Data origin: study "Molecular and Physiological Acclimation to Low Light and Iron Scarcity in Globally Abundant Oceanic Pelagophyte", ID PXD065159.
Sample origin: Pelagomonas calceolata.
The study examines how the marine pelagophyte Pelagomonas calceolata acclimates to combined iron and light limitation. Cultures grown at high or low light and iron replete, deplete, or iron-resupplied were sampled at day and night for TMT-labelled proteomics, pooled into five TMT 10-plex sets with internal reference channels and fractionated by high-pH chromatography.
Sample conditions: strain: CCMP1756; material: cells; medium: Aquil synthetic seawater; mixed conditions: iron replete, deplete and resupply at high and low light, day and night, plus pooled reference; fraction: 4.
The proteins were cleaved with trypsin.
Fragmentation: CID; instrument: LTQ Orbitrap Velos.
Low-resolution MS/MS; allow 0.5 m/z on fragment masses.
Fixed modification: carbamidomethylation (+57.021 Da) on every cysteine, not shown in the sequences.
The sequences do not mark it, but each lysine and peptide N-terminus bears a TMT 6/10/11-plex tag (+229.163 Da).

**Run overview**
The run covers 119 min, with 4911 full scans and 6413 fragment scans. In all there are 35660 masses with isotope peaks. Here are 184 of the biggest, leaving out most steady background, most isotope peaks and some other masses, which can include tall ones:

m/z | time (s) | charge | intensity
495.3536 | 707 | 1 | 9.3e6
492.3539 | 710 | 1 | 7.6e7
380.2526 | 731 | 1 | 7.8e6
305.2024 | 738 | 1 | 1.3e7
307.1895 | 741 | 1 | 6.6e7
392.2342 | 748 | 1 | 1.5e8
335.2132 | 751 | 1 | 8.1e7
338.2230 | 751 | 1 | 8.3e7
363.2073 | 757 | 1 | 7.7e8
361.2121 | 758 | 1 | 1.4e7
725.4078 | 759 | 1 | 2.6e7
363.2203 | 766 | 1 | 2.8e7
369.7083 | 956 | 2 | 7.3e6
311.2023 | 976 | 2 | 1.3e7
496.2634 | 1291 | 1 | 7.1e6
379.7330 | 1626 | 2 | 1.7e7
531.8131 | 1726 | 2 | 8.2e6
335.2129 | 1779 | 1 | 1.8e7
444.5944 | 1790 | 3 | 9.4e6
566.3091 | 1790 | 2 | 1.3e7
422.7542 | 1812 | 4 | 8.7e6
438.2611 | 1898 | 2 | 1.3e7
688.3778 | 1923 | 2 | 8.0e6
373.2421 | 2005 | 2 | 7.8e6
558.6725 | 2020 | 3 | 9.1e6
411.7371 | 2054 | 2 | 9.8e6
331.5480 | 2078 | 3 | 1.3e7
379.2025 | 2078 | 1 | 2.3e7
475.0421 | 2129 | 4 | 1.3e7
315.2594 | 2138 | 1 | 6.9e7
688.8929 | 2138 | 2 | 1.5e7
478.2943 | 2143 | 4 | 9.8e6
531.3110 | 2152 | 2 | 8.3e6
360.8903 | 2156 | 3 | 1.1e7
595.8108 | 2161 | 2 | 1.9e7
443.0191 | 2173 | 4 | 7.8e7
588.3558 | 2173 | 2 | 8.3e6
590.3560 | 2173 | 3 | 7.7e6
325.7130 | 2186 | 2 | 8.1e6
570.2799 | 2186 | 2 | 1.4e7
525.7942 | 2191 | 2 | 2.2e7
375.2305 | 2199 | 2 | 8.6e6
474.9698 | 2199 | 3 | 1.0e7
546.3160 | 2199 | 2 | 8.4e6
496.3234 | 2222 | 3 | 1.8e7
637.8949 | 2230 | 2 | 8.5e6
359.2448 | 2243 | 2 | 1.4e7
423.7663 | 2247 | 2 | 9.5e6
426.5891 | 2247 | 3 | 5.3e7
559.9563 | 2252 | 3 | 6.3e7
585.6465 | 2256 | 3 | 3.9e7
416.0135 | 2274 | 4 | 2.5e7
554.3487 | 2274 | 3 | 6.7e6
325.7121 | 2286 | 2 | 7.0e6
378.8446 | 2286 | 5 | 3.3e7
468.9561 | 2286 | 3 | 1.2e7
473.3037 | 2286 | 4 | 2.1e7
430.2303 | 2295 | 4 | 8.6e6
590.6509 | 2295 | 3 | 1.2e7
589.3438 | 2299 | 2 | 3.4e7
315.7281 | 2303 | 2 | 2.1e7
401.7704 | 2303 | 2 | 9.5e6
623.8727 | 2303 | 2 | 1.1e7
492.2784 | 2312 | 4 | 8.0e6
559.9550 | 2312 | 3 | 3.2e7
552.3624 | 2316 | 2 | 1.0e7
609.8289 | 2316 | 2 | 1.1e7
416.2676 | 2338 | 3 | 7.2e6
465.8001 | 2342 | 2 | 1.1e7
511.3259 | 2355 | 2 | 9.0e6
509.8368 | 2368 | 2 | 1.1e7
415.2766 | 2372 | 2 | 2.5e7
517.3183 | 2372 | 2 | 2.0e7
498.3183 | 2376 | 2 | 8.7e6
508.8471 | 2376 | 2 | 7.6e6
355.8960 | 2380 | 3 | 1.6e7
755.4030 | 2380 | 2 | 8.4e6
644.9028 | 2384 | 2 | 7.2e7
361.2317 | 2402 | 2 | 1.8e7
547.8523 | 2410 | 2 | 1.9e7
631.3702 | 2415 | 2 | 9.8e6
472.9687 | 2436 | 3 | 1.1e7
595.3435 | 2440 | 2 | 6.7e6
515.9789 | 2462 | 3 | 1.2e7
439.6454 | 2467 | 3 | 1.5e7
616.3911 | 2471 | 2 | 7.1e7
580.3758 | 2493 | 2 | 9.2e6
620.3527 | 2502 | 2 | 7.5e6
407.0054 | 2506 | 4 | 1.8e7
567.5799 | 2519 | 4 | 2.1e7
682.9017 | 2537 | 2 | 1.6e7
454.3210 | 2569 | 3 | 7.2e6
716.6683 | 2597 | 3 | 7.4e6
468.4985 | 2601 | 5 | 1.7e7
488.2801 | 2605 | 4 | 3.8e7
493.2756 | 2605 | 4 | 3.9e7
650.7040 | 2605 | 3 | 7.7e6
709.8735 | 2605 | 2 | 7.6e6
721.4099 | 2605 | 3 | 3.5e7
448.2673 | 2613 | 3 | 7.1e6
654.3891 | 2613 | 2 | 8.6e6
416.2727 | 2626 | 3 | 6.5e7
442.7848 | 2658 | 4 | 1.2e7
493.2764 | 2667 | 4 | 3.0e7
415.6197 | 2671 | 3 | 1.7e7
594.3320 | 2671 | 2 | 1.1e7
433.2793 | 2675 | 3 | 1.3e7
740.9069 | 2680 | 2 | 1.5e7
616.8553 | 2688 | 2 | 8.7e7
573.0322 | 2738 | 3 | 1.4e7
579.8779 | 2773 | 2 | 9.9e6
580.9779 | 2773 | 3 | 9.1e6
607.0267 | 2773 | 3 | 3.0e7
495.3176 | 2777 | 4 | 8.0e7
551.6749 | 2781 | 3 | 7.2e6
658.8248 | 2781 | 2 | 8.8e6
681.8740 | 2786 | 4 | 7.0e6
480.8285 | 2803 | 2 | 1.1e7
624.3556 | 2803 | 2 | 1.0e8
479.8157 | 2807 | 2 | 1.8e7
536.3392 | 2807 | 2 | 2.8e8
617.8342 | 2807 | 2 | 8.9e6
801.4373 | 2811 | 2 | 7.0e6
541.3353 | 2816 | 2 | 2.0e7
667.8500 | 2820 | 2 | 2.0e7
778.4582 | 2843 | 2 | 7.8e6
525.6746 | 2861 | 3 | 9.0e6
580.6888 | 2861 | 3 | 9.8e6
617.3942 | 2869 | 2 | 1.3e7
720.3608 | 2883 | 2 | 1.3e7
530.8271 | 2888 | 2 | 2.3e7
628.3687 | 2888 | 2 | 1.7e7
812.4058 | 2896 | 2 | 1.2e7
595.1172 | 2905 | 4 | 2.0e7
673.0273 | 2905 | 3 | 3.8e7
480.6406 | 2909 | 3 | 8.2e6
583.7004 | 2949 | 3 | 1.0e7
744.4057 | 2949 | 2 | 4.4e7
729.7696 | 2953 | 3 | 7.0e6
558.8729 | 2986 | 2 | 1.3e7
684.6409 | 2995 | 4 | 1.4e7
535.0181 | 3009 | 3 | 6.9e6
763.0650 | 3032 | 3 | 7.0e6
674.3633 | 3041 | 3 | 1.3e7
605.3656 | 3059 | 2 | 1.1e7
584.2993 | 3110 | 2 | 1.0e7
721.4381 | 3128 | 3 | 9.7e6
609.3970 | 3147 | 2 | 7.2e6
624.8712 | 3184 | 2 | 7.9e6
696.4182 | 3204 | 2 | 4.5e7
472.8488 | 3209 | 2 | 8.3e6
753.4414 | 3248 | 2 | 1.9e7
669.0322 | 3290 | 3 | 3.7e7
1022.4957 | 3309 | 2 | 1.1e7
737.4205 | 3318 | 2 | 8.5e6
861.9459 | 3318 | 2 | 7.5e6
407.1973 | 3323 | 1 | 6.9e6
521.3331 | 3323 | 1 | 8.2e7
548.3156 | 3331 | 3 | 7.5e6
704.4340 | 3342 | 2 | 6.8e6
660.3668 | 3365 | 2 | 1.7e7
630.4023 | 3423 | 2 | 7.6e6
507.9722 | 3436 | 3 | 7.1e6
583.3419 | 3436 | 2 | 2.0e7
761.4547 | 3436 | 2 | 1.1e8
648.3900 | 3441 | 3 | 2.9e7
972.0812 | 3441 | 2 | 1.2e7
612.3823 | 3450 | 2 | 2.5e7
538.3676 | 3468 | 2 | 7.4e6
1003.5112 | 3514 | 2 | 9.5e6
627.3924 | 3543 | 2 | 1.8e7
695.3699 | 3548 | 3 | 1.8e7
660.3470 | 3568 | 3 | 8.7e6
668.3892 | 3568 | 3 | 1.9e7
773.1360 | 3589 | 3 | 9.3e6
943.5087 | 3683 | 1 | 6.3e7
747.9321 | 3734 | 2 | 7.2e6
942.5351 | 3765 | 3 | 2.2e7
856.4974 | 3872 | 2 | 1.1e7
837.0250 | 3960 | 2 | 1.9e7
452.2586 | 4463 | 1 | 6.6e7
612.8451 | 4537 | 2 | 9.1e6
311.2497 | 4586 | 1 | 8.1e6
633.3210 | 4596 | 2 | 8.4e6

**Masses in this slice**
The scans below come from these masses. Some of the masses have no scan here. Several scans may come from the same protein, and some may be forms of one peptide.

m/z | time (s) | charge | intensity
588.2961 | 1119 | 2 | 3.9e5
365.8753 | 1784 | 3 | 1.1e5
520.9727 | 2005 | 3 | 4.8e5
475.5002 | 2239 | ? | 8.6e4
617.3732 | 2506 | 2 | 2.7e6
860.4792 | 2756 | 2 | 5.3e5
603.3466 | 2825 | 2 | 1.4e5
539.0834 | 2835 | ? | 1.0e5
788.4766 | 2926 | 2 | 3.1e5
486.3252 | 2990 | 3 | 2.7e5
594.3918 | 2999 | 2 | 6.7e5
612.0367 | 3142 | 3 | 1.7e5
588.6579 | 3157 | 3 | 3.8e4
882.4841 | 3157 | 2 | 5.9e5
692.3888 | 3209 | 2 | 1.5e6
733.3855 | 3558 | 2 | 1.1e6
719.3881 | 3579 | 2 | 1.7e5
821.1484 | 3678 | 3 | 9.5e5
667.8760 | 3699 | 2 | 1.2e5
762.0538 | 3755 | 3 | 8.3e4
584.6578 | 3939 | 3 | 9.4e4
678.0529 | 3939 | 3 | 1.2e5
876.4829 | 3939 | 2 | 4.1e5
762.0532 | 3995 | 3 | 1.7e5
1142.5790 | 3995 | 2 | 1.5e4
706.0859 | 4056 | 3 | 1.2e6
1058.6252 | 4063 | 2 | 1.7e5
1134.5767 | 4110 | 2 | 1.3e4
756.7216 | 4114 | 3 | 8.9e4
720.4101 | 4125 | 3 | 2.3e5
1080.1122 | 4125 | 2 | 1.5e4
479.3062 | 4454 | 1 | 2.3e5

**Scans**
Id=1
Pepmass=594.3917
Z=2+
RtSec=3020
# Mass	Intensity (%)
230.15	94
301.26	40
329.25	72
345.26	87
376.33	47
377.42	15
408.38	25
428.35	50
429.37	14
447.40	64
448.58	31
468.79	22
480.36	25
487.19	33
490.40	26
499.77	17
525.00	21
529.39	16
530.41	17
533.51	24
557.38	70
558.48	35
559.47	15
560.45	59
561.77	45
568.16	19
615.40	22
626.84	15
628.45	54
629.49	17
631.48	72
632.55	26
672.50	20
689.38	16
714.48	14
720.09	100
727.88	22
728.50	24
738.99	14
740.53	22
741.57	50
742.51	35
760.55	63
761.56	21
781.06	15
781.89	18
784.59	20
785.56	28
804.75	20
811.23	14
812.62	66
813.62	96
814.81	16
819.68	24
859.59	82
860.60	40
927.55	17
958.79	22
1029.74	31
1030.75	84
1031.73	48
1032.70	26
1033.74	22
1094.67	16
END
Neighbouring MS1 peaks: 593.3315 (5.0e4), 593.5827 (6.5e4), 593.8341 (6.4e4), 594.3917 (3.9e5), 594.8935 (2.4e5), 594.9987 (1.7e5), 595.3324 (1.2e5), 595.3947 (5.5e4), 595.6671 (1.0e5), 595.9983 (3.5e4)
Ranked matches:
* VVEALAK: 0.99
Labelled peaks:
376.33: y1 +K
447.40: y2 +A
560.45: y3 +L
631.48: y4 +A
760.55: y5 +E
859.59: y6 +V
329.25: b1 +V
428.35: b2 +V
557.38: b3 +E
628.45: b4 +A
741.57: b5 +L
812.62: b6 +A
301.26: a1
529.39: a3
784.59: a6
377.42: y1 iso1
629.49: b4 iso1
632.55: y4 iso1
761.56: y5 iso1
860.60: y6 iso1

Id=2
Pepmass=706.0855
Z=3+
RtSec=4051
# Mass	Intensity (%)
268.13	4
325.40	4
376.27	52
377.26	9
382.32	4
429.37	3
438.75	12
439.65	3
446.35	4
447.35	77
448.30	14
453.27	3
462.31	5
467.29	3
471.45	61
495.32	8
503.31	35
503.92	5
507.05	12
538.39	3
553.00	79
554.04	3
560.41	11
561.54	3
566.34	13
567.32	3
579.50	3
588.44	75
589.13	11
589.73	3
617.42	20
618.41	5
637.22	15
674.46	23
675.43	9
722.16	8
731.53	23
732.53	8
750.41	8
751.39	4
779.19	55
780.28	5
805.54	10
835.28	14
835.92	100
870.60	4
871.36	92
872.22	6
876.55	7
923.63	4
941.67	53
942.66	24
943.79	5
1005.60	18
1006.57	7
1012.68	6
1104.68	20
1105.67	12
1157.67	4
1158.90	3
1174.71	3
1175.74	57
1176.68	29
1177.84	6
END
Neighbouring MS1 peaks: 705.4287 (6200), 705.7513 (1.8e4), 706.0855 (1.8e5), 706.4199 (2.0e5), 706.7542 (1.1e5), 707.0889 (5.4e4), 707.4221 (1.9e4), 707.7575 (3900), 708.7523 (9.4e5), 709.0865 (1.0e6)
Ranked matches:
* AYIDIAEVAPIGGGLAK: 0.99
Labelled peaks:
376.27: y1 +K
447.35: y2 +A
560.41: y3 +L
617.42: y4 +G
674.46: y5 +G
731.53: y6 +G
941.67: y8 +PI
471.45: y8++
1012.68: y9 +A
507.05: y9++
805.54: b5
876.55: b6 +A
1005.60: b7 +E
503.31: b7++
1104.68: b8 +V
553.00: b8++
1175.74: b9 +A
588.44: b9++
637.22: b10++ +P
722.16: b12++ +IG
750.41: b13++ +G
779.19: b14++ +G
835.92: b15++ +L
871.36: b16++ +A
429.37: y2-H2O
446.35: b2-H2O
1157.67: b9-H2O
579.50: b9-H2O++
377.26: y1 iso1
448.30: y2 iso1
561.54: y3 iso1
618.41: y4 iso1
675.43: y5 iso1
732.53: y6 iso1
942.66: y8 iso1
1006.57: b7 iso1
1105.67: b8 iso1
1176.68: b9 iso1

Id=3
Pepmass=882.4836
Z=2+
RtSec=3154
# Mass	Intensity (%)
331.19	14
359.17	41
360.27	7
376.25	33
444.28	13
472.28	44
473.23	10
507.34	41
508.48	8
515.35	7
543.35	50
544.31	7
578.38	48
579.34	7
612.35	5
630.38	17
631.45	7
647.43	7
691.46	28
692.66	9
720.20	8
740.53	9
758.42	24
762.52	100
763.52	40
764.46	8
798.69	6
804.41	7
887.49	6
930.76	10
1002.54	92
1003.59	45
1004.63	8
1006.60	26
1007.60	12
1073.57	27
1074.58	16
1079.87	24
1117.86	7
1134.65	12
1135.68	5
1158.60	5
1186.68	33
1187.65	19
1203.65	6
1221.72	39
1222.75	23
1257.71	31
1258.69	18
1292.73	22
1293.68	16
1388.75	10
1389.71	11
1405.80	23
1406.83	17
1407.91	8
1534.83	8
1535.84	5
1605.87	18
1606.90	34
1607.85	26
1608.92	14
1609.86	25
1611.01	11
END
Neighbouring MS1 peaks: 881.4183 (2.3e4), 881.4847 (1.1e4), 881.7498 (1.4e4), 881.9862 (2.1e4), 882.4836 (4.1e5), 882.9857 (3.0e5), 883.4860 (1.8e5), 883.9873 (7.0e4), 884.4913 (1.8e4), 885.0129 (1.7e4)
Ranked matches:
* ELASQEDALAMK: 0.99
Labelled peaks:
376.25: y1 +K
507.34: y2 +M
578.38: y3 +A
691.46: y4 +L
762.52: y5 +A
1006.60: y7 +ED
1134.65: y8 +Q
1221.72: y9 +S
1292.73: y10 +A
1405.80: y11 +L
359.17: b1 +E
472.28: b2 +L
543.35: b3 +A
630.38: b4 +S
758.42: b5 +Q
887.49: b6 +E
1002.54: b7 +D
1073.57: b8 +A
1186.68: b9 +L
1257.71: b10 +A
1388.75: b11 +M
1203.65: y9-H2O
612.35: b4-H2O
740.53: b5-H2O
331.19: a1
444.28: a2
515.35: a3
1158.60: a9
360.27: b1 iso1
473.23: b2 iso1
508.48: y2 iso1
544.31: b3 iso1
579.34: y3 iso1
631.45: b4 iso1
763.52: y5 iso1
1003.59: b7 iso1
1007.60: y7 iso1
1074.58: b8 iso1
1135.68: y8 iso1
1187.65: b9 iso1
1222.75: y9 iso1
1258.69: b10 iso1
1293.68: y10 iso1
1389.71: b11 iso1
1406.83: y11 iso1

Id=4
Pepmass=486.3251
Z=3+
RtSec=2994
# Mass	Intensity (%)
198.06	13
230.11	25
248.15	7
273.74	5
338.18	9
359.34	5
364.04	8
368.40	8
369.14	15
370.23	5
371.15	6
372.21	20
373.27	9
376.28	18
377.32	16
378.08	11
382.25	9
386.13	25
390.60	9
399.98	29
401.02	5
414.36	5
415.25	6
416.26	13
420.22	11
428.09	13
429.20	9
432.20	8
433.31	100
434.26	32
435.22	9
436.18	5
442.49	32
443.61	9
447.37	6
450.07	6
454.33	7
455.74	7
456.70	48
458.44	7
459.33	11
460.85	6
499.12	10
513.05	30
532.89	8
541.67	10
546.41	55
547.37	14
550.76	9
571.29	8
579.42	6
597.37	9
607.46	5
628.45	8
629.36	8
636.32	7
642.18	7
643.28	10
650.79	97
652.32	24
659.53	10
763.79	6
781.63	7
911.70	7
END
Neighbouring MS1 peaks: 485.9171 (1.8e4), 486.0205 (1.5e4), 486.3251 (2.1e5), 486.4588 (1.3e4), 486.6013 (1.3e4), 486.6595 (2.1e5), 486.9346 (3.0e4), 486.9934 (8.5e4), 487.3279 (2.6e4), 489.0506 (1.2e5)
Ranked matches:
* RIPTTILGK: 0.99
Labelled peaks:
376.28: y1 +K
433.31: y2 +G
546.41: y3 +L
273.74: y3++
659.53: y4 +I
399.98: b5++
911.70: b6 +I
456.70: b6++
513.05: b7++ +L
541.67: b8++ +G
359.34: y1-NH3
415.25: y2-H2O
416.26: y2-NH3
579.42: b3-NH3
447.37: b6-H2O++
434.26: y2 iso1
547.37: y3 iso1

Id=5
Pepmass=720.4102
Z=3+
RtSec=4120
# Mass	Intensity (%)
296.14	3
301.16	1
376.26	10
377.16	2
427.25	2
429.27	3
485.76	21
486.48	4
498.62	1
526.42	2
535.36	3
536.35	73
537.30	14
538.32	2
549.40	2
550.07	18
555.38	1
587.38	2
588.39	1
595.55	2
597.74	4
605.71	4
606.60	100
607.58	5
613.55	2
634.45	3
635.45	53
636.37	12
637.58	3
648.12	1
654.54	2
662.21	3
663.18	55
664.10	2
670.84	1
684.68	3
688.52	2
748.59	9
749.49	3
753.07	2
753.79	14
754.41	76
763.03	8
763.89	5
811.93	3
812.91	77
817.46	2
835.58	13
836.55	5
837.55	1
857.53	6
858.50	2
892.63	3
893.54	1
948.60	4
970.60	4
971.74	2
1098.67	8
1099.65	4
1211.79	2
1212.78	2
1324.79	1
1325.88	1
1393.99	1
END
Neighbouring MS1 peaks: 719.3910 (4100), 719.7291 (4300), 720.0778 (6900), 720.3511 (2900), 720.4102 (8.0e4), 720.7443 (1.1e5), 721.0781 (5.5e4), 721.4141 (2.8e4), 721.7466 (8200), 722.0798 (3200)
Ranked matches:
* APSQEDLQLLSLVCK: 0.99
Labelled peaks:
376.26: y1 +K
536.35: y2 +C
635.45: y3 +V
748.59: y4 +L
835.58: y5 +S
948.60: y6 +L
613.55: b4
857.53: b6 +ED
970.60: b7 +L
485.76: b7++
1098.67: b8 +Q
550.07: b8++
1211.79: b9 +L
606.60: b9++
1324.79: b10 +L
663.18: b10++
763.03: b12++ +SL
812.91: b13++ +V
892.63: b14++ +C
377.16: y1 iso1
537.30: y2 iso1
636.37: y3 iso1
749.49: y4 iso1
836.55: y5 iso1
858.50: b6 iso1
971.74: b7 iso1
1099.65: b8 iso1
1325.88: b10 iso1

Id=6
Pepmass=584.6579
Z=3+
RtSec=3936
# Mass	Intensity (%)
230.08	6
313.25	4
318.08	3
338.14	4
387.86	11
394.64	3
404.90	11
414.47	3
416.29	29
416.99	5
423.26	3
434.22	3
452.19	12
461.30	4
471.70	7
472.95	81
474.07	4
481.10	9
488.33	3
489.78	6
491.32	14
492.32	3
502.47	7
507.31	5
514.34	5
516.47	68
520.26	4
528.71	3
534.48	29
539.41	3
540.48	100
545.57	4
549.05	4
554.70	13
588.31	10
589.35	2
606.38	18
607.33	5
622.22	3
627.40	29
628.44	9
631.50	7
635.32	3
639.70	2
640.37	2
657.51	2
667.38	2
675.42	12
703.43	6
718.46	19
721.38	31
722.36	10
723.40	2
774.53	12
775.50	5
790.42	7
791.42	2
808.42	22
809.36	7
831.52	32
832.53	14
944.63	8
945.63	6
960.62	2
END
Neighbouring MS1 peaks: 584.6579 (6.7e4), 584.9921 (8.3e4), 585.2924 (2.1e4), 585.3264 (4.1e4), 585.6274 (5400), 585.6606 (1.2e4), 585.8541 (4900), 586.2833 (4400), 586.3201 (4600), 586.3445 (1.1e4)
Ranked matches:
* NLGIFGLSDDKD: 0.99
Labelled peaks:
491.32: y2 +KD
606.38: y3 +D
721.38: y4 +D
808.42: y5 +S
404.90: y5++
461.30: y6++ +L
489.78: y7++ +G
514.34: b3 +NLG
627.40: b4 +I
774.53: b5 +F
387.86: b5++
831.52: b6 +G
416.29: b6++
944.63: b7 +L
472.95: b7++
516.47: b8++ +S
631.50: b10++ +DD
588.31: y3-H2O
703.43: y4-H2O
790.42: y5-H2O
492.32: y2 iso1
607.33: y3 iso1
628.44: b4 iso1
722.36: y4 iso1
775.50: b5 iso1
809.36: y5 iso1
832.53: b6 iso1
945.63: b7 iso1

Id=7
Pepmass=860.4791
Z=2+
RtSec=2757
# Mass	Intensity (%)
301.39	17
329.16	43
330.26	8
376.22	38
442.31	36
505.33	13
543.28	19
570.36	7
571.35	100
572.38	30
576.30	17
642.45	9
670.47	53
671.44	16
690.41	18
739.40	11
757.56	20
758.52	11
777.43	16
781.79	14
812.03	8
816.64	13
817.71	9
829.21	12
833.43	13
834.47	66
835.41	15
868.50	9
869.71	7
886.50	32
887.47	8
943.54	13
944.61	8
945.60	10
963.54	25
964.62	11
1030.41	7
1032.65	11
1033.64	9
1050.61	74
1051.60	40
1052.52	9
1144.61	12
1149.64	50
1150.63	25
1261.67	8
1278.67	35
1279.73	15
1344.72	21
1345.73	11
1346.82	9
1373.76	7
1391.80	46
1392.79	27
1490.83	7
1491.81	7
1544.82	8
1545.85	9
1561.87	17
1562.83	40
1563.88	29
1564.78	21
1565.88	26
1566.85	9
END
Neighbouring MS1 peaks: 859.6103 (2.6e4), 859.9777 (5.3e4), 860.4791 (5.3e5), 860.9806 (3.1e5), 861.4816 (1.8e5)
Ranked matches:
* VIEVSEGSNAEK: 0.99
Labelled peaks:
376.22: y1 +K
505.33: y2 +E
576.30: y3 +A
690.41: y4 +N
777.43: y5 +S
834.47: y6 +G
963.54: y7 +E
1050.61: y8 +S
1149.64: y9 +V
1278.67: y10 +E
1391.80: y11 +I
329.16: b1 +V
442.31: b2 +I
571.35: b3 +E
670.47: b4 +V
757.56: b5 +S
886.50: b6 +E
943.54: b7 +G
1030.41: b8 +S
1144.61: b9 +N
1344.72: b11 +AE
945.60: y7-H2O
1261.67: y10-NH3
1373.76: y11-H2O
739.40: b5-H2O
868.50: b6-H2O
301.39: a1
543.28: a3
642.45: a4
572.38: b3 iso1
671.44: b4 iso1
758.52: b5 iso1
835.41: y6 iso1
887.47: b6 iso1
944.61: b7 iso1
964.62: y7 iso1
1051.60: y8 iso1
1150.63: y9 iso1
1279.73: y10 iso1
1345.73: b11 iso1
1392.79: y11 iso1

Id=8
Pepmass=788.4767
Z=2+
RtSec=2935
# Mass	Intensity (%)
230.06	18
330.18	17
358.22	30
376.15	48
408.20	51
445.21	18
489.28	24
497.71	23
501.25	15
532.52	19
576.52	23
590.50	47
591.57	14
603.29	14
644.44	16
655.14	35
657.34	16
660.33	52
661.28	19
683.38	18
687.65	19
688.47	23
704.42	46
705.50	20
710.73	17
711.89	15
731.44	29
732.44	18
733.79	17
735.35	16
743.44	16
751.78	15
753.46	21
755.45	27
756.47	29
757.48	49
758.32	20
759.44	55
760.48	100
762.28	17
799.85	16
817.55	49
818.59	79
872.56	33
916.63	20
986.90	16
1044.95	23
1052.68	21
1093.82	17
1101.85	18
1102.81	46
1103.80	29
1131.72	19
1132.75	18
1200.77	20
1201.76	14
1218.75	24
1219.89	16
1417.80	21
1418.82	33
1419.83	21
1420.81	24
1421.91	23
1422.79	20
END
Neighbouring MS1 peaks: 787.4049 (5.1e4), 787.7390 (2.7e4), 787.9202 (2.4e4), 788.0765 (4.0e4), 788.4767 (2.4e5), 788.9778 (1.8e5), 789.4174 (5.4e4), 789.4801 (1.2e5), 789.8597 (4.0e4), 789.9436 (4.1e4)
Ranked matches:
* QSSQVLNTLK: 0.99
Labelled peaks:
376.15: y1 +K
489.28: y2 +L
590.50: y3 +T
704.42: y4 +N
817.55: y5 +L
916.63: y6 +V
1131.72: y8 +SQ
1218.75: y9 +S
358.22: b1 +Q
445.21: b2 +S
660.33: b4 +SQ
759.44: b5 +V
872.56: b6 +L
330.18: a1
731.44: a5
1200.77: b9 or y9-H2O
591.57: y3 iso1
661.28: b4 iso1
705.50: y4 iso1
1219.89: y9 iso1

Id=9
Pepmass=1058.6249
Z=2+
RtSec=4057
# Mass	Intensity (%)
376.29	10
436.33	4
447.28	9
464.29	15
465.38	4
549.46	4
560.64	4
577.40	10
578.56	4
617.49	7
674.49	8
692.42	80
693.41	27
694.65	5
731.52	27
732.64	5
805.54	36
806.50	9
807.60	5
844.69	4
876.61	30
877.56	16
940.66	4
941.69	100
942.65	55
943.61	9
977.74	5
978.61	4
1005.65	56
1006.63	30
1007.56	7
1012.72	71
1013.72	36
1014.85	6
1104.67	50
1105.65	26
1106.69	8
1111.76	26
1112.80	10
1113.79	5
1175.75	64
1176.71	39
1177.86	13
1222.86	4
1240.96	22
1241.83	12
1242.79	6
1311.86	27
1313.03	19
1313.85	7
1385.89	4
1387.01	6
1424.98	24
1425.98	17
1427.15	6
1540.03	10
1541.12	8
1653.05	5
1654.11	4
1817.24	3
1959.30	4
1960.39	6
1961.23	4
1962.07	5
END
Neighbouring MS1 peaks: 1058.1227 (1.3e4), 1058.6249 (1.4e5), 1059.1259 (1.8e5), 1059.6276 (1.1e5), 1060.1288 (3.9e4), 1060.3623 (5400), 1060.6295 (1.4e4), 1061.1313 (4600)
The same neutral mass as scan 2, at another charge and at about the same time. The peaks in common include that scan's b8, b9, y1, y3, y4, y6, y8 and y9.
Ranked matches:
* AYIDIAEVAPIGGGLAK: 0.99
Labelled peaks:
376.29: y1 +K
560.64: y3 +LA
617.49: y4 +G
731.52: y6 +GG
844.69: y7 +I
941.69: y8 +P
1012.72: y9 +A
1111.76: y10 +V
1240.96: y11 +E
1311.86: y12 +A
1424.98: y13 +I
1540.03: y14 +D
1653.05: y15 +I
464.29: b2 +AY
577.40: b3 +I
692.42: b4 +D
805.54: b5 +I
876.61: b6 +A
1005.65: b7 +E
1104.67: b8 +V
1175.75: b9 +A
1385.89: b11 +PI
1222.86: y11-H2O
436.33: a2
549.46: a3
977.74: a7
447.28: y2 or b2-NH3
674.49: y5 or b4-H2O
465.38: b2 iso1
578.56: b3 iso1
693.41: b4 iso1
732.64: y6 iso1
806.50: b5 iso1
877.56: b6 iso1
942.65: y8 iso1
1006.63: b7 iso1
1013.72: y9 iso1
1105.65: b8 iso1
1112.80: y10 iso1
1176.71: b9 iso1
1241.83: y11 iso1
1313.03: y12 iso1
1425.98: y13 iso1
1541.12: y14 iso1
1654.11: y15 iso1

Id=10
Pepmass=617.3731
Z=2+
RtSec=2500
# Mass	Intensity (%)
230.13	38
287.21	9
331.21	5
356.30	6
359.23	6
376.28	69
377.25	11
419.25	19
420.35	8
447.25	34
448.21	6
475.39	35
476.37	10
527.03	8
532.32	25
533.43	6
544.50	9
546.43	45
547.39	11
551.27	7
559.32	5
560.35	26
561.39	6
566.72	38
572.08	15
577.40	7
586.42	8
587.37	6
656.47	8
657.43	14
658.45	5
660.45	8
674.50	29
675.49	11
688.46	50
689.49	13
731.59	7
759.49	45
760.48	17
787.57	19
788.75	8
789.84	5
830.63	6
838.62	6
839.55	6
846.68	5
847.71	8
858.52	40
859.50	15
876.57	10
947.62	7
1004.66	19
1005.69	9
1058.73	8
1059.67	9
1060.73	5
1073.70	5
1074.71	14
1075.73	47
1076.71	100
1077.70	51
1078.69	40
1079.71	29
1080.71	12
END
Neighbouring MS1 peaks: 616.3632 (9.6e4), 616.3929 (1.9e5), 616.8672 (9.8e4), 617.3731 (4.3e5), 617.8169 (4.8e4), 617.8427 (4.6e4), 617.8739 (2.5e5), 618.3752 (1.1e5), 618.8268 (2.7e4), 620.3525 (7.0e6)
Ranked matches:
* GCLQAVK: 0.99
Labelled peaks:
376.28: y1 +K
475.39: y2 +V
546.43: y3 +A
674.50: y4 +Q
787.57: y5 +L
947.62: y6 +C
287.21: b1 +G
447.25: b2 +C
560.35: b3 +L
688.46: b4 +Q
759.49: b5 +A
858.52: b6 +V
359.23: y1-NH3
656.47: y4-H2O
657.43: y4-NH3
419.25: a2
532.32: a3
660.45: a4
377.25: y1 iso1
448.21: b2 iso1
476.37: y2 iso1
547.39: y3 iso1
561.39: b3 iso1
658.45: y4-NH3 iso1
675.49: y4 iso1
689.49: b4 iso1
760.48: b5 iso1
788.75: y5 iso1
859.50: b6 iso1

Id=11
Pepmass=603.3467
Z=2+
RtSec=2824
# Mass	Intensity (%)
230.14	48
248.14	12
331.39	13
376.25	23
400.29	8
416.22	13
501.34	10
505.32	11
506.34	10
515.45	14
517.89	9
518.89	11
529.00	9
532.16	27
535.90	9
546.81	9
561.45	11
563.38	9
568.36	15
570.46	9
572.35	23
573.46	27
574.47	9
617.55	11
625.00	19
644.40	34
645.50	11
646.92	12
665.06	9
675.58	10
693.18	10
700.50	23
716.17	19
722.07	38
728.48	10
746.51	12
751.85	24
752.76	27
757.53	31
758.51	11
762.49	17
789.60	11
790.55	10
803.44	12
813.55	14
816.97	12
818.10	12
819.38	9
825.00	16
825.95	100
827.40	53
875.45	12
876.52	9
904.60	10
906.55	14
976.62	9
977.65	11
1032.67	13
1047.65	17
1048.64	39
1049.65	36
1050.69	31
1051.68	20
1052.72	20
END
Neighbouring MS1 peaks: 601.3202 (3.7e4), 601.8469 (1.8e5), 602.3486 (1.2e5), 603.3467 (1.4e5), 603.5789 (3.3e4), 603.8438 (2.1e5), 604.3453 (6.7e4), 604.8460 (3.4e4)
Ranked matches:
* TIGAQIMSR: 0.85
Labelled peaks:
762.49: y7
875.45: y8 +I
331.39: b1 +T
501.34: b3 +IG
572.35: b4 +A
700.50: b5 +Q
813.55: b6 +I
376.25: y3-NH3
416.22: a2
876.52: y8 iso1

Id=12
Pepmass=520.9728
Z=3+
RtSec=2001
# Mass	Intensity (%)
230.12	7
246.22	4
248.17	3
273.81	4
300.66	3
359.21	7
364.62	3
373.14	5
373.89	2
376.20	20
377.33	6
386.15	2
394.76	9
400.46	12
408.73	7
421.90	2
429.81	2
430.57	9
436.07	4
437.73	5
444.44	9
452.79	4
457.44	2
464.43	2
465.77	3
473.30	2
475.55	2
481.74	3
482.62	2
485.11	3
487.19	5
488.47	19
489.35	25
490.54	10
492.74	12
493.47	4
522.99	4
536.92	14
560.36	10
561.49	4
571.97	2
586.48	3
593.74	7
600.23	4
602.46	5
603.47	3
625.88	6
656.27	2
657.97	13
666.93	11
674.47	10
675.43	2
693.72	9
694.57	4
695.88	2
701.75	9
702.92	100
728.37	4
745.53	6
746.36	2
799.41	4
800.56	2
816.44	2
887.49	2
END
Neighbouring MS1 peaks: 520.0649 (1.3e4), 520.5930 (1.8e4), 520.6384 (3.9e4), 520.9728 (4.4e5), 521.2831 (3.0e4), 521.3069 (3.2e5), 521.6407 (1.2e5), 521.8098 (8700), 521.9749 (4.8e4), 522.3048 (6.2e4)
Ranked matches:
* CRAQAANALK: 0.98
Labelled peaks:
376.20: y1 +K
489.35: y2 +L
560.36: y3 +A
674.47: y4 +N
586.48: y9++
887.49: b6
444.44: b6++
536.92: b8++ +NA
359.21: y1-NH3
492.74: b7-NH3++ or b7-H2O++
377.33: y1 iso1
490.54: y2 iso1
561.49: y3 iso1
675.43: y4 iso1

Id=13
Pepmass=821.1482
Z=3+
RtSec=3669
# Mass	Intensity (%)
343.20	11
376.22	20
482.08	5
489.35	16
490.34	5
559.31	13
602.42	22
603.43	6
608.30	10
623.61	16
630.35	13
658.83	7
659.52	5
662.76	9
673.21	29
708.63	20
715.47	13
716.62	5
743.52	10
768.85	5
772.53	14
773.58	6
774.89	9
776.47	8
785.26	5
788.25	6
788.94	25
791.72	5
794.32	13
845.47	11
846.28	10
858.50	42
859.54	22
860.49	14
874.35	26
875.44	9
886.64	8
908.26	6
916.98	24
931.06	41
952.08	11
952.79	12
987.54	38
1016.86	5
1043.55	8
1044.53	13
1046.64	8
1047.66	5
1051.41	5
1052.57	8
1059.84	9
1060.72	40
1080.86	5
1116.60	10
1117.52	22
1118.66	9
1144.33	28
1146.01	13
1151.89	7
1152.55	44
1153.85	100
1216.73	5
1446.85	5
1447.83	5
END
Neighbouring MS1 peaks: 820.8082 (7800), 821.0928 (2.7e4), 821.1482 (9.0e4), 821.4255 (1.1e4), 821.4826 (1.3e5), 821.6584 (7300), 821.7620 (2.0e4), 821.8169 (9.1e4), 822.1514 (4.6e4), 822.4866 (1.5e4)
Ranked matches:
* ISEAIDKEACNGLLLK: 0.99
Labelled peaks:
376.22: y1 +K
489.35: y2 +L
602.42: y3 +L
715.47: y4 +L
772.53: y5 +G
886.64: y6 +N
1046.64: y7 +C
1117.52: y8 +A
916.98: y12++
952.08: y13++ +A
1016.86: y14++ +E
343.20: b1 +I
630.35: b4 +SEA
743.52: b5 +I
858.50: b6 +D
608.30: b7++ +K
673.21: b8++ +E
708.63: b9++ +A
845.47: b11++ +CN
874.35: b12++ +G
987.54: b14++ +LL
1043.55: b15++ +L
559.31: b3 or y8++
490.34: y2 iso1
603.43: y3 iso1
716.62: y4 iso1
773.58: y5 iso1
859.54: b6 iso1
1047.66: y7 iso1
1118.66: y8 iso1

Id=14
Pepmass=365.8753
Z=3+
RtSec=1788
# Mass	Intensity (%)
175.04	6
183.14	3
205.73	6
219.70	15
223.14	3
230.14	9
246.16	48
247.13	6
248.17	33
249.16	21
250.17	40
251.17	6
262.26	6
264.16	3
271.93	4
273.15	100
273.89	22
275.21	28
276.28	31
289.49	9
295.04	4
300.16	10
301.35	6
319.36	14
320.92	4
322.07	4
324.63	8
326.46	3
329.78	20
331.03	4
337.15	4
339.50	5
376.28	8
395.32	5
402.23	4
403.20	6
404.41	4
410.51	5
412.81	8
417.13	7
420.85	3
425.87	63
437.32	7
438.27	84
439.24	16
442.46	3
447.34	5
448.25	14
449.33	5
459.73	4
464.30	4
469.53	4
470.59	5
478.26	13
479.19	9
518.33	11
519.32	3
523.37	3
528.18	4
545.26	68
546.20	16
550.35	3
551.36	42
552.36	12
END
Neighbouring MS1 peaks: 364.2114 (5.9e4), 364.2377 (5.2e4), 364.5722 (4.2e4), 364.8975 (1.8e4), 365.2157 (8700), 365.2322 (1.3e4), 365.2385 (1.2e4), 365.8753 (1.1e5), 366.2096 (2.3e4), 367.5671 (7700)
Ranked matches:
* AHLPSDAR: 0.99
Labelled peaks:
175.04: y1 +R
246.16: y2 +A
448.25: y4 +SD
545.26: y5 +P
329.78: y6++ +L
438.27: b2 +AH
219.70: b2++
551.36: b3 +L
276.28: b3++
324.63: b4++ +P
425.87: b6++ +SD
523.37: a3
273.15: y5++ or a1
439.24: b2 iso1
449.33: y4 iso1
546.20: y5 iso1
552.36: b3 iso1

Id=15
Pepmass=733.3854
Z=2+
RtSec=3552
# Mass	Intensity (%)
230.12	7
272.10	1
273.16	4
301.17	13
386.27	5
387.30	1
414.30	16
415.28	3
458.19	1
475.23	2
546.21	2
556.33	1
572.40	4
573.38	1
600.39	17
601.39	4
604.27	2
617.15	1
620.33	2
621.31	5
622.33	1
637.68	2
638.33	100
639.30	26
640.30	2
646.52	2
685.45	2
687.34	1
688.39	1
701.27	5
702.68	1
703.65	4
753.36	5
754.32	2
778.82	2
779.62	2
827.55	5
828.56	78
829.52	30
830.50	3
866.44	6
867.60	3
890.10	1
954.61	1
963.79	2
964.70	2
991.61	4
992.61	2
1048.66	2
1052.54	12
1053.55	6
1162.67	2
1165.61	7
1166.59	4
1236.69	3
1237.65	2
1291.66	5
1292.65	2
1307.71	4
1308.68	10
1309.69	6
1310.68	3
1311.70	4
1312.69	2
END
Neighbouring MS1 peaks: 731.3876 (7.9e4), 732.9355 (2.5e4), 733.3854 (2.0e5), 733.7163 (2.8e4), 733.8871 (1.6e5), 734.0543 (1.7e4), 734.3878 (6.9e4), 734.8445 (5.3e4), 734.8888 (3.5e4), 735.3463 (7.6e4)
Ranked matches:
* AIWLDYGNER: 0.99
Labelled peaks:
475.23: y4
638.33: y5 +Y
753.36: y6 +D
866.44: y7 +L
1052.54: y8 +W
1165.61: y9 +I
301.17: b1 +A
414.30: b2 +I
600.39: b3 +W
828.56: b5 +LD
991.61: b6 +Y
1048.66: b7 +G
1162.67: b8 +N
1291.66: b9 +E
620.33: y5-H2O
621.31: y5-NH3
273.16: a1
386.27: a2
572.40: a3
415.28: b2 iso1
601.39: b3 iso1
622.33: y5-NH3 iso1
639.30: y5 iso1
754.32: y6 iso1
829.52: b5 iso1
867.60: y7 iso1
992.61: b6 iso1
1053.55: y8 iso1
1166.59: y9 iso1
1292.65: b9 iso1

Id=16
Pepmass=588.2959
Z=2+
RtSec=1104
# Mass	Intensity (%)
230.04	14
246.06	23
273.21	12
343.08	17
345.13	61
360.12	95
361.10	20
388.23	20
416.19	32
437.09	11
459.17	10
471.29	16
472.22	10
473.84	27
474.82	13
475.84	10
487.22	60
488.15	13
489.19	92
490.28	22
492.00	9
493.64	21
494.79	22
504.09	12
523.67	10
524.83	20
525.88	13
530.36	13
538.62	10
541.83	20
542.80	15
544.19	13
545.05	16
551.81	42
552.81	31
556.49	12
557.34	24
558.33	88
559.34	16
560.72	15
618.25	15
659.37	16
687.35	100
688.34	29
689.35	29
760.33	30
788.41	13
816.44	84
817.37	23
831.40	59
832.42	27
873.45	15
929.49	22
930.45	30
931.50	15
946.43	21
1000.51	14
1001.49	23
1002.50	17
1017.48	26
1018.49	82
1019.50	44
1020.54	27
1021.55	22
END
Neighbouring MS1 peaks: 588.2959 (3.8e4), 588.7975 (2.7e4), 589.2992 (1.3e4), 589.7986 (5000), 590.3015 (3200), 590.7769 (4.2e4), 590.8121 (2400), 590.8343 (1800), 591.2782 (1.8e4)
Ranked matches:
* DAAAEEGGAR: 0.99
Labelled peaks:
246.06: y2 +AR
360.12: y4 +GG
489.19: y5 +E
618.25: y6 +E
689.35: y7 +A
760.33: y8 +A
831.40: y9 +A
345.13: b1 +D
416.19: b2 +A
487.22: b3 +A
558.33: b4 +A
687.35: b5 +E
816.44: b6 +E
873.45: b7 +G
930.45: b8 +G
1001.49: b9 +A
388.23: a2
459.17: a3
530.36: a4
659.37: a5
788.41: a6
361.10: y4 iso1
488.15: b3 iso1
490.28: y5 iso1
559.34: b4 iso1
688.34: b5 iso1
817.37: b6 iso1
832.42: y9 iso1
931.50: b8 iso1
1002.50: b9 iso1

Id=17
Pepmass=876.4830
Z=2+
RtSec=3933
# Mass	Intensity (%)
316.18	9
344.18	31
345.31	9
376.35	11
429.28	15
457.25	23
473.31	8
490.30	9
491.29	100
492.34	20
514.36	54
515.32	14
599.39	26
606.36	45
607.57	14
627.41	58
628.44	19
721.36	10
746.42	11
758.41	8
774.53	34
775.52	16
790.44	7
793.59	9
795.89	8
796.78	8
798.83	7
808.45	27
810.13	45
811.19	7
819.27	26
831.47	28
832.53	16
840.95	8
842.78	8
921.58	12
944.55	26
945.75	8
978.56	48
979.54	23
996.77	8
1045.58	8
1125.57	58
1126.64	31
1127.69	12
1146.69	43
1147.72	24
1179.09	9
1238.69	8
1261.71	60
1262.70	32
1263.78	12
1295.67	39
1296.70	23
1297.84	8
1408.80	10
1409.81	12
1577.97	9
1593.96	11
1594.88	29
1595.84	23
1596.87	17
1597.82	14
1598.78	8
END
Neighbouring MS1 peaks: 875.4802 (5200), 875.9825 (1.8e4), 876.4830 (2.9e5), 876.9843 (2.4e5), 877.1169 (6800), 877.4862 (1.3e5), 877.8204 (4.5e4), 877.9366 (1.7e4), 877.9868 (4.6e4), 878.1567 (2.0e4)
The same neutral mass as scan 6, in a different charge state and at about the same time. Recurring here: scan 6's b4, b5, b6, b7, y2, y3, y4 and y5.
Ranked matches:
* NLGIFGLSDDKD: 0.99
Labelled peaks:
491.29: y2 +KD
606.36: y3 +D
721.36: y4 +D
808.45: y5 +S
921.58: y6 +L
978.56: y7 +G
1125.57: y8 +F
1238.69: y9 +I
1295.67: y10 +G
1408.80: y11 +L
344.18: b1 +N
457.25: b2 +L
514.36: b3 +G
627.41: b4 +I
774.53: b5 +F
831.47: b6 +G
944.55: b7 +L
1146.69: b9 +SD
1261.71: b10 +D
810.13: b11++ +K
473.31: y2-H2O
790.44: y5-H2O
316.18: a1
429.28: a2
599.39: a4
746.42: a5
492.34: y2 iso1
515.32: b3 iso1
628.44: b4 iso1
775.52: b5 iso1
832.53: b6 iso1
979.54: y7 iso1
1126.64: y8 iso1
1147.72: b9 iso1
1262.70: b10 iso1
1296.70: y10 iso1

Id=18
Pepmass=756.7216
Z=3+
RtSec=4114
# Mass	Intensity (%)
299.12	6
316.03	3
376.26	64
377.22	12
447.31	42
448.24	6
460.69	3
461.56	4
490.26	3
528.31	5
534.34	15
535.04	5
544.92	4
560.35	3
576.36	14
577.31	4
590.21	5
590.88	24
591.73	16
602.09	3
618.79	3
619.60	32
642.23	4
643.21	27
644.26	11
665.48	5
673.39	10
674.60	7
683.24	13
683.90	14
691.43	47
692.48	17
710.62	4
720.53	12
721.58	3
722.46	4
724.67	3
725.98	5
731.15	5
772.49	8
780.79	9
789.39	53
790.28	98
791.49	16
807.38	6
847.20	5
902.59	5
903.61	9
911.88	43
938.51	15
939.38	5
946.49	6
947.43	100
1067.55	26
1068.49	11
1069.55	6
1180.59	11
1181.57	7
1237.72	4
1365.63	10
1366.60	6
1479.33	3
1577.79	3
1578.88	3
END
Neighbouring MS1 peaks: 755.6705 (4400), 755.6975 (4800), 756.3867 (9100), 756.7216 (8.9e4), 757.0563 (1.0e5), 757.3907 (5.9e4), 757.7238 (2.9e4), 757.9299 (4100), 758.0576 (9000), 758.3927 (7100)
Ranked matches:
* MEETSMELGQLVDEAK: 0.99
Labelled peaks:
376.26: y1 +K
447.31: y2 +A
576.36: y3 +E
691.43: y4 +D
903.61: y6 +LV
544.92: y8++ +GQ
490.26: b2 +ME
720.53: b4 +ET
807.38: b5 +S
938.51: b6 +M
1067.55: b7 +E
534.34: b7++
1180.59: b8 +L
590.88: b8++
1237.72: b9 +G
619.60: b9++
1365.63: b10 +Q
683.24: b10++
1577.79: b12 +LV
911.88: b14++ +DE
947.43: b15++ +A
673.39: y4-H2O
772.49: y5-H2O
722.46: y11-H2O++
902.59: b14-H2O++
789.39: b12++ or b5-H2O
377.22: y1 iso1
448.24: y2 iso1
577.31: y3 iso1
692.48: y4 iso1
721.58: b4 iso1
939.38: b6 iso1
1068.49: b7 iso1
1181.57: b8 iso1
1366.60: b10 iso1
1578.88: b12 iso1

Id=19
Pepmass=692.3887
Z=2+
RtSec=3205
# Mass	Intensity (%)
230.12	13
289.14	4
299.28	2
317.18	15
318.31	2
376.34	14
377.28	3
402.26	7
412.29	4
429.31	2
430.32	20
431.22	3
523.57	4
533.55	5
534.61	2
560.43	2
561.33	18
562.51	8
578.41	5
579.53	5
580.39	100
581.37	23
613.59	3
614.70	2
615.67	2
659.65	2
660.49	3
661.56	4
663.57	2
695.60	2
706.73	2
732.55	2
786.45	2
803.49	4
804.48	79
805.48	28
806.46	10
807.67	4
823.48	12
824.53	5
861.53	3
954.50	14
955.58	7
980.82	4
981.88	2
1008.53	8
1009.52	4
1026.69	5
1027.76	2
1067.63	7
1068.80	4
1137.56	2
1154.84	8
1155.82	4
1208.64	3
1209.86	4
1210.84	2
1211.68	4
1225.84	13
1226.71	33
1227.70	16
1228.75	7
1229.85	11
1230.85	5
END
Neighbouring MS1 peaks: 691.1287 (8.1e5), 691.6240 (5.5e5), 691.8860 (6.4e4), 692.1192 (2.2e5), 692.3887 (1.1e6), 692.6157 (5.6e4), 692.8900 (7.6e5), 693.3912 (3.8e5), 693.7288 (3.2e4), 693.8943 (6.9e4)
Ranked matches:
* SLMQDGFK: 0.99
Labelled peaks:
376.34: y1 +K
580.39: y3 +GF
823.48: y5 +QD
954.50: y6 +M
1067.63: y7 +L
317.18: b1 +S
430.32: b2 +L
561.33: b3 +M
804.48: b5 +QD
861.53: b6 +G
1008.53: b7 +F
786.45: b5-H2O
289.14: a1
402.26: a2
377.28: y1 iso1
431.22: b2 iso1
562.51: b3 iso1
581.37: y3 iso1
824.53: y5 iso1
955.58: y6 iso1
1009.52: b7 iso1
1068.80: y7 iso1

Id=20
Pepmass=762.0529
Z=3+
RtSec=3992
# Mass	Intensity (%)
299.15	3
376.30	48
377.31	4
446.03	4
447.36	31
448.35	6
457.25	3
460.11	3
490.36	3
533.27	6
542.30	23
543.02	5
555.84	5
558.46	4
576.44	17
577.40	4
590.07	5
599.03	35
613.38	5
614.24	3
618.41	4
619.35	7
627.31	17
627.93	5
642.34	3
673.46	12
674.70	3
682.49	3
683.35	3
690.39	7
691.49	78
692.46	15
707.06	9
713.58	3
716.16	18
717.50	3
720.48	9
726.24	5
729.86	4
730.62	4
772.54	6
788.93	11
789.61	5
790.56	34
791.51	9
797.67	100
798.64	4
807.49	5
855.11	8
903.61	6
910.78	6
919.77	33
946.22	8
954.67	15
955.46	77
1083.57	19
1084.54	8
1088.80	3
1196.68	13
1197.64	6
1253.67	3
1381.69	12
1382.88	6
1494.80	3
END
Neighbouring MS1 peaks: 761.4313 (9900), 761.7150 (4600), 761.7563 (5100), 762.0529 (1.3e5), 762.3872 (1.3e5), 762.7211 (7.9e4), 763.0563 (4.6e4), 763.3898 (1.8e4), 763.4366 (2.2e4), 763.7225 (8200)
Relative to scan 18, this peptide measures about 15.99 Da heavier. Recurring here: that scan's b2, b4, b5, y1, y2, y3, y4 and y6. Moved by the same mass, divided by the ion's charge: scan 18's b7 to 1083.57, b7++ to 542.30, b8 to 1196.68, b8++ to 599.03, b9 to 1253.67.
Ranked matches:
* MEETSM(+15.99)ELGQLVDEAK: 0.98
Labelled peaks:
376.30: y1 +K
447.36: y2 +A
576.44: y3 +E
691.49: y4 +D
790.56: y5 +V
903.61: y6 +L
1088.80: y8 +GQ
490.36: b2 +ME
619.35: b3 +E
720.48: b4 +T
807.49: b5 +S
1083.57: b7 +M(+15.99)E
542.30: b7++
1196.68: b8 +L
599.03: b8++
1253.67: b9 +G
627.31: b9++
1381.69: b10 +Q
1494.80: b11 +L
797.67: b12++ +V
855.11: b13++ +D
919.77: b14++ +E
558.46: y3-H2O
673.46: y4-H2O
772.54: y5-H2O
590.07: b8-H2O++
618.41: b9-H2O++
682.49: b10-H2O++
946.22: b15-H2O++
377.31: y1 iso1
448.35: y2 iso1
577.40: y3 iso1
791.51: y5 iso1
1084.54: b7 iso1
1197.64: b8 iso1
1382.88: b10 iso1

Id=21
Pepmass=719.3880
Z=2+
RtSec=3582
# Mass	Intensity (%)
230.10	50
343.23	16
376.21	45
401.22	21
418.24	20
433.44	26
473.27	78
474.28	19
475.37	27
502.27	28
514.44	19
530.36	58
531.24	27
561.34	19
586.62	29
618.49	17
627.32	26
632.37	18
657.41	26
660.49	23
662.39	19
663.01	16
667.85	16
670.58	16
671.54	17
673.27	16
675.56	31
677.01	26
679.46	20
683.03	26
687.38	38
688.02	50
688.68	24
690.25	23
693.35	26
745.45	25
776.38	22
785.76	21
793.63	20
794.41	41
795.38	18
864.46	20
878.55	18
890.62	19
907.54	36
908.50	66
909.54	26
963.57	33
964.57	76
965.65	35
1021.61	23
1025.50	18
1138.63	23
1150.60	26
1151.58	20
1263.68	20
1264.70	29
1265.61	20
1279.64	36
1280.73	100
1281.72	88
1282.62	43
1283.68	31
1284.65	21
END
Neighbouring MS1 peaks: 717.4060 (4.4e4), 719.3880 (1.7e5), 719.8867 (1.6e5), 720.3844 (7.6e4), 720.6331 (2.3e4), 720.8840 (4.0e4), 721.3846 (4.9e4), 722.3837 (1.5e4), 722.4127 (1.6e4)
Ranked matches:
* GNEYTIGWLR: 0.99
Labelled peaks:
474.28: y3 +WLR
745.45: y6 +TIG
908.50: y7 +Y
1151.58: y9 +NE
401.22: b2 +GN
530.36: b3 +E
693.35: b4 +Y
794.41: b5 +T
907.54: b6 +I
964.57: b7 +G
1150.60: b8 +W
1263.68: b9 +L
776.38: b5-H2O
502.27: a3
795.38: b5 iso1
909.54: y7 iso1
965.65: b7 iso1

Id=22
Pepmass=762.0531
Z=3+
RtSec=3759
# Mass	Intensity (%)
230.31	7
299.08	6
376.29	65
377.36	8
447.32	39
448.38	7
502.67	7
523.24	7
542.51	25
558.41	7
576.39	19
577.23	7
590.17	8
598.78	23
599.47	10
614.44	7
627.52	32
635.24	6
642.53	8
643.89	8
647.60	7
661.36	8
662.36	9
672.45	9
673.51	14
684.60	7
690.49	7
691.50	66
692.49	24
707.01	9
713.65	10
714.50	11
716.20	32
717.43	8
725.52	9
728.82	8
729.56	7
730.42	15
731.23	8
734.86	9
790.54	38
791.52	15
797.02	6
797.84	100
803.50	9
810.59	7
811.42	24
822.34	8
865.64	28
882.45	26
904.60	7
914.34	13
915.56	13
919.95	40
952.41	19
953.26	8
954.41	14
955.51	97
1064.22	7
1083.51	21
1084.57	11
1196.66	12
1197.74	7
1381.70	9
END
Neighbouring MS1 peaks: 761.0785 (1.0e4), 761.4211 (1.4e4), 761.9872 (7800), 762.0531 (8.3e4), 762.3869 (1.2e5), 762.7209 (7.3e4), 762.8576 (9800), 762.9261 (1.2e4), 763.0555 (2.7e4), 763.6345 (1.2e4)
Same precursor as scan 20, but 4 min earlier. A modification may sit on another residue here, which would move the fragments between the two sites. Shared peaks include that scan's b8++, b9++, b10, b12++, y1, y2, y3 and y5.
Ranked matches:
* M(+15.99)EETSMELGQLVDEAK: 0.95
Labelled peaks:
376.29: y1 +K
447.32: y2 +A
576.39: y3 +E
790.54: y5 +VD
635.24: b3 +M(+15.99)EE
954.41: b6 +TSM
1083.51: b7 +E
542.51: b7++
1196.66: b8 +L
598.78: b8++
627.52: b9++ +G
1381.70: b10 +Q
797.84: b12++ +LV
558.41: y3-H2O
673.51: y4-H2O
691.50: y4 or b10++
377.36: y1 iso1
448.38: y2 iso1
577.23: y3 iso1
791.52: y5 iso1
1084.57: b7 iso1
1197.74: b8 iso1

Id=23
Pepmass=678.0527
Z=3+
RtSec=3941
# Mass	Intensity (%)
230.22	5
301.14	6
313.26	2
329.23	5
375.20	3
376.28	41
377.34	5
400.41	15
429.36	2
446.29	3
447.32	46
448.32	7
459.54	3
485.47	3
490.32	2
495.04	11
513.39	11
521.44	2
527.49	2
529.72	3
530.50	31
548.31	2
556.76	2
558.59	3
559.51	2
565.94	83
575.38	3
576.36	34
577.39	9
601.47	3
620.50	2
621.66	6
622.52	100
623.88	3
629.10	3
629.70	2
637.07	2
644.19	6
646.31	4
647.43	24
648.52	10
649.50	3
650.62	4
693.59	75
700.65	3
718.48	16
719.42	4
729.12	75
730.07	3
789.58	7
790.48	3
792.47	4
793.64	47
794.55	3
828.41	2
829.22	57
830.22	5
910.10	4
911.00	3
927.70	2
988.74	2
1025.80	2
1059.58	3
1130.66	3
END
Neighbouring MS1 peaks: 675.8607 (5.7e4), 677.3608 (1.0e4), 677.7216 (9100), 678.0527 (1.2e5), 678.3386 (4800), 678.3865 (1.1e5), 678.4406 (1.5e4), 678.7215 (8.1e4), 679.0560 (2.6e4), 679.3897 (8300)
Ranked matches:
* ASNGSSALAAAIAAAEAK: 0.99
Labelled peaks:
376.28: y1 +K
447.32: y2 +A
576.36: y3 +E
647.43: y4 +A
718.48: y5 +A
789.58: y6 +A
650.62: y12++
301.14: b1 +A
646.31: b5
495.04: b9++
1059.58: b10 +A
530.50: b10++
1130.66: b11 +A
565.94: b11++
622.52: b12++ +I
693.59: b14++ +AA
729.12: b15++ +A
793.64: b16++ +E
829.22: b17++ +A
429.36: y2-H2O
377.34: y1 iso1
448.32: y2 iso1
577.39: y3 iso1
648.52: y4 iso1
719.42: y5 iso1
790.48: y6 iso1

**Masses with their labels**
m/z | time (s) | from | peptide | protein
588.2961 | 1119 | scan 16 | DAAAEEGGAR | Uncharacterized protein (A0A7S3ZPA9)
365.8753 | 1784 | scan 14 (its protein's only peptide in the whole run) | AHLPSDAR | PCI domain-containing protein (A0A6S8WNT1) (rests on one peptide)
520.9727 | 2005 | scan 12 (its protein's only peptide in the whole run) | CRAQAANALK | plant cystathionine gamma-synthase (A0A7S4E341) (rests on one peptide)
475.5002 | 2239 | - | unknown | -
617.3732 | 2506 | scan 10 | GCLQAVK | phosphopyruvate hydratase (A0A7S4E7G4)
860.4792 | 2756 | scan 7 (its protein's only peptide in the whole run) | VIEVSEGSNAEK | PDZ domain-containing protein (A0A7S4A4R8) (rests on one peptide)
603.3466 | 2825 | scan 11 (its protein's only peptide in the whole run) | TIGAQIMSR | Uncharacterized protein (A0A8J2T0P8) (rests on one peptide)
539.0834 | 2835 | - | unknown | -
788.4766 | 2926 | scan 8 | QSSQVLNTLK | Uncharacterized protein (A0A6S8YWG7)
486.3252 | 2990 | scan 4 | RIPTTILGK | Uncharacterized protein (A0A6S8YWG7)
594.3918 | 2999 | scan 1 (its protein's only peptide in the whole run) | VVEALAK | JmjC domain-containing protein (A0A8J2S7Q2) (rests on one peptide)
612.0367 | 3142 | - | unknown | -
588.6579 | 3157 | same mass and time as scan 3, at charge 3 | ELASQEDALAMK | Thioredoxin domain-containing protein (A0A8J2WXM7)
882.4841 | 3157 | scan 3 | ELASQEDALAMK | Thioredoxin domain-containing protein (A0A8J2WXM7)
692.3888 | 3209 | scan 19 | SLMQDGFK | ADP-ribosylation factor-like protein 3 (A0A7S3ZVL2)
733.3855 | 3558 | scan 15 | AIWLDYGNER | Thioredoxin domain-containing protein (A0A8J2WXM7)
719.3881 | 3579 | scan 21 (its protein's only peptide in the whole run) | GNEYTIGWLR | Uncharacterized protein (A0A8J2SAA3) (rests on one peptide)
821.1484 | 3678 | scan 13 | ISEAIDKEACNGLLLK | phosphopyruvate hydratase (A0A7S4E7G4)
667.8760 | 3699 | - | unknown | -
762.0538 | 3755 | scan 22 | M(+15.99)EETSMELGQLVDEAK | ADP-ribosylation factor-like protein 3 (A0A7S3ZVL2)
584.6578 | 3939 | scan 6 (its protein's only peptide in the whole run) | NLGIFGLSDDKD | Uncharacterized protein (A0A7S4E3K9) (rests on one peptide)
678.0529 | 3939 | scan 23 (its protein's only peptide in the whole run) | ASNGSSALAAAIAAAEAK | PHD-type domain-containing protein (A0A8J2WKT8) (rests on one peptide)
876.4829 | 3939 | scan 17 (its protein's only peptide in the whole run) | NLGIFGLSDDKD | Uncharacterized protein (A0A7S4E3K9) (rests on one peptide)
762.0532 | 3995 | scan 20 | MEETSM(+15.99)ELGQLVDEAK | ADP-ribosylation factor-like protein 3 (A0A7S3ZVL2)
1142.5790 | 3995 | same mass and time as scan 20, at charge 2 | MEETSM(+15.99)ELGQLVDEAK | ADP-ribosylation factor-like protein 3 (A0A7S3ZVL2)
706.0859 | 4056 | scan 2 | AYIDIAEVAPIGGGLAK | Thioredoxin domain-containing protein (A0A8J2WXM7)
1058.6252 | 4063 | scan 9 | AYIDIAEVAPIGGGLAK | Thioredoxin domain-containing protein (A0A8J2WXM7)
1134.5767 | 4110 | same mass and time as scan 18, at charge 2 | MEETSMELGQLVDEAK | ADP-ribosylation factor-like protein 3 (A0A7S3ZVL2)
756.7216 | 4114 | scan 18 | MEETSMELGQLVDEAK | ADP-ribosylation factor-like protein 3 (A0A7S3ZVL2)
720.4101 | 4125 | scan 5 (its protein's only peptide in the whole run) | APSQEDLQLLSLVCK | NEDD8-activating enzyme E1 regulatory subunit (A0A8J2S875) (rests on one peptide)
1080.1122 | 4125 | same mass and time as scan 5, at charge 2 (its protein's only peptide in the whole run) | APSQEDLQLLSLVCK | NEDD8-activating enzyme E1 regulatory subunit (A0A8J2S875) (rests on one peptide)
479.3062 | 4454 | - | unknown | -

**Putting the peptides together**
- Scans 2, 3, 9 and 15: 3 peptides of Thioredoxin domain-containing protein (PECAL_1P21310, A0A8J2WXM7). These scans cover residues 188-204, 275-284 and 325-336 of its 420 residues.
- Scans 4 and 8: 2 peptides of Uncharacterized protein (PCAL00307_LOCUS21624, A0A6S8YWG7). These scans cover residues 201-209 and 251-260 of its 276 residues.
- Scans 10 and 13: 2 peptides of phosphopyruvate hydratase (PCAL00307_LOCUS10991, A0A7S4E7G4). These scans cover residues 95-101 and 369-384 of its 477 residues.
- Scans 18, 19, 20 and 22: 2 peptides of ADP-ribosylation factor-like protein 3 (PCAL00307_LOCUS10885, A0A7S3ZVL2). These scans cover residues 342-349 and 387-402 of its 467 residues.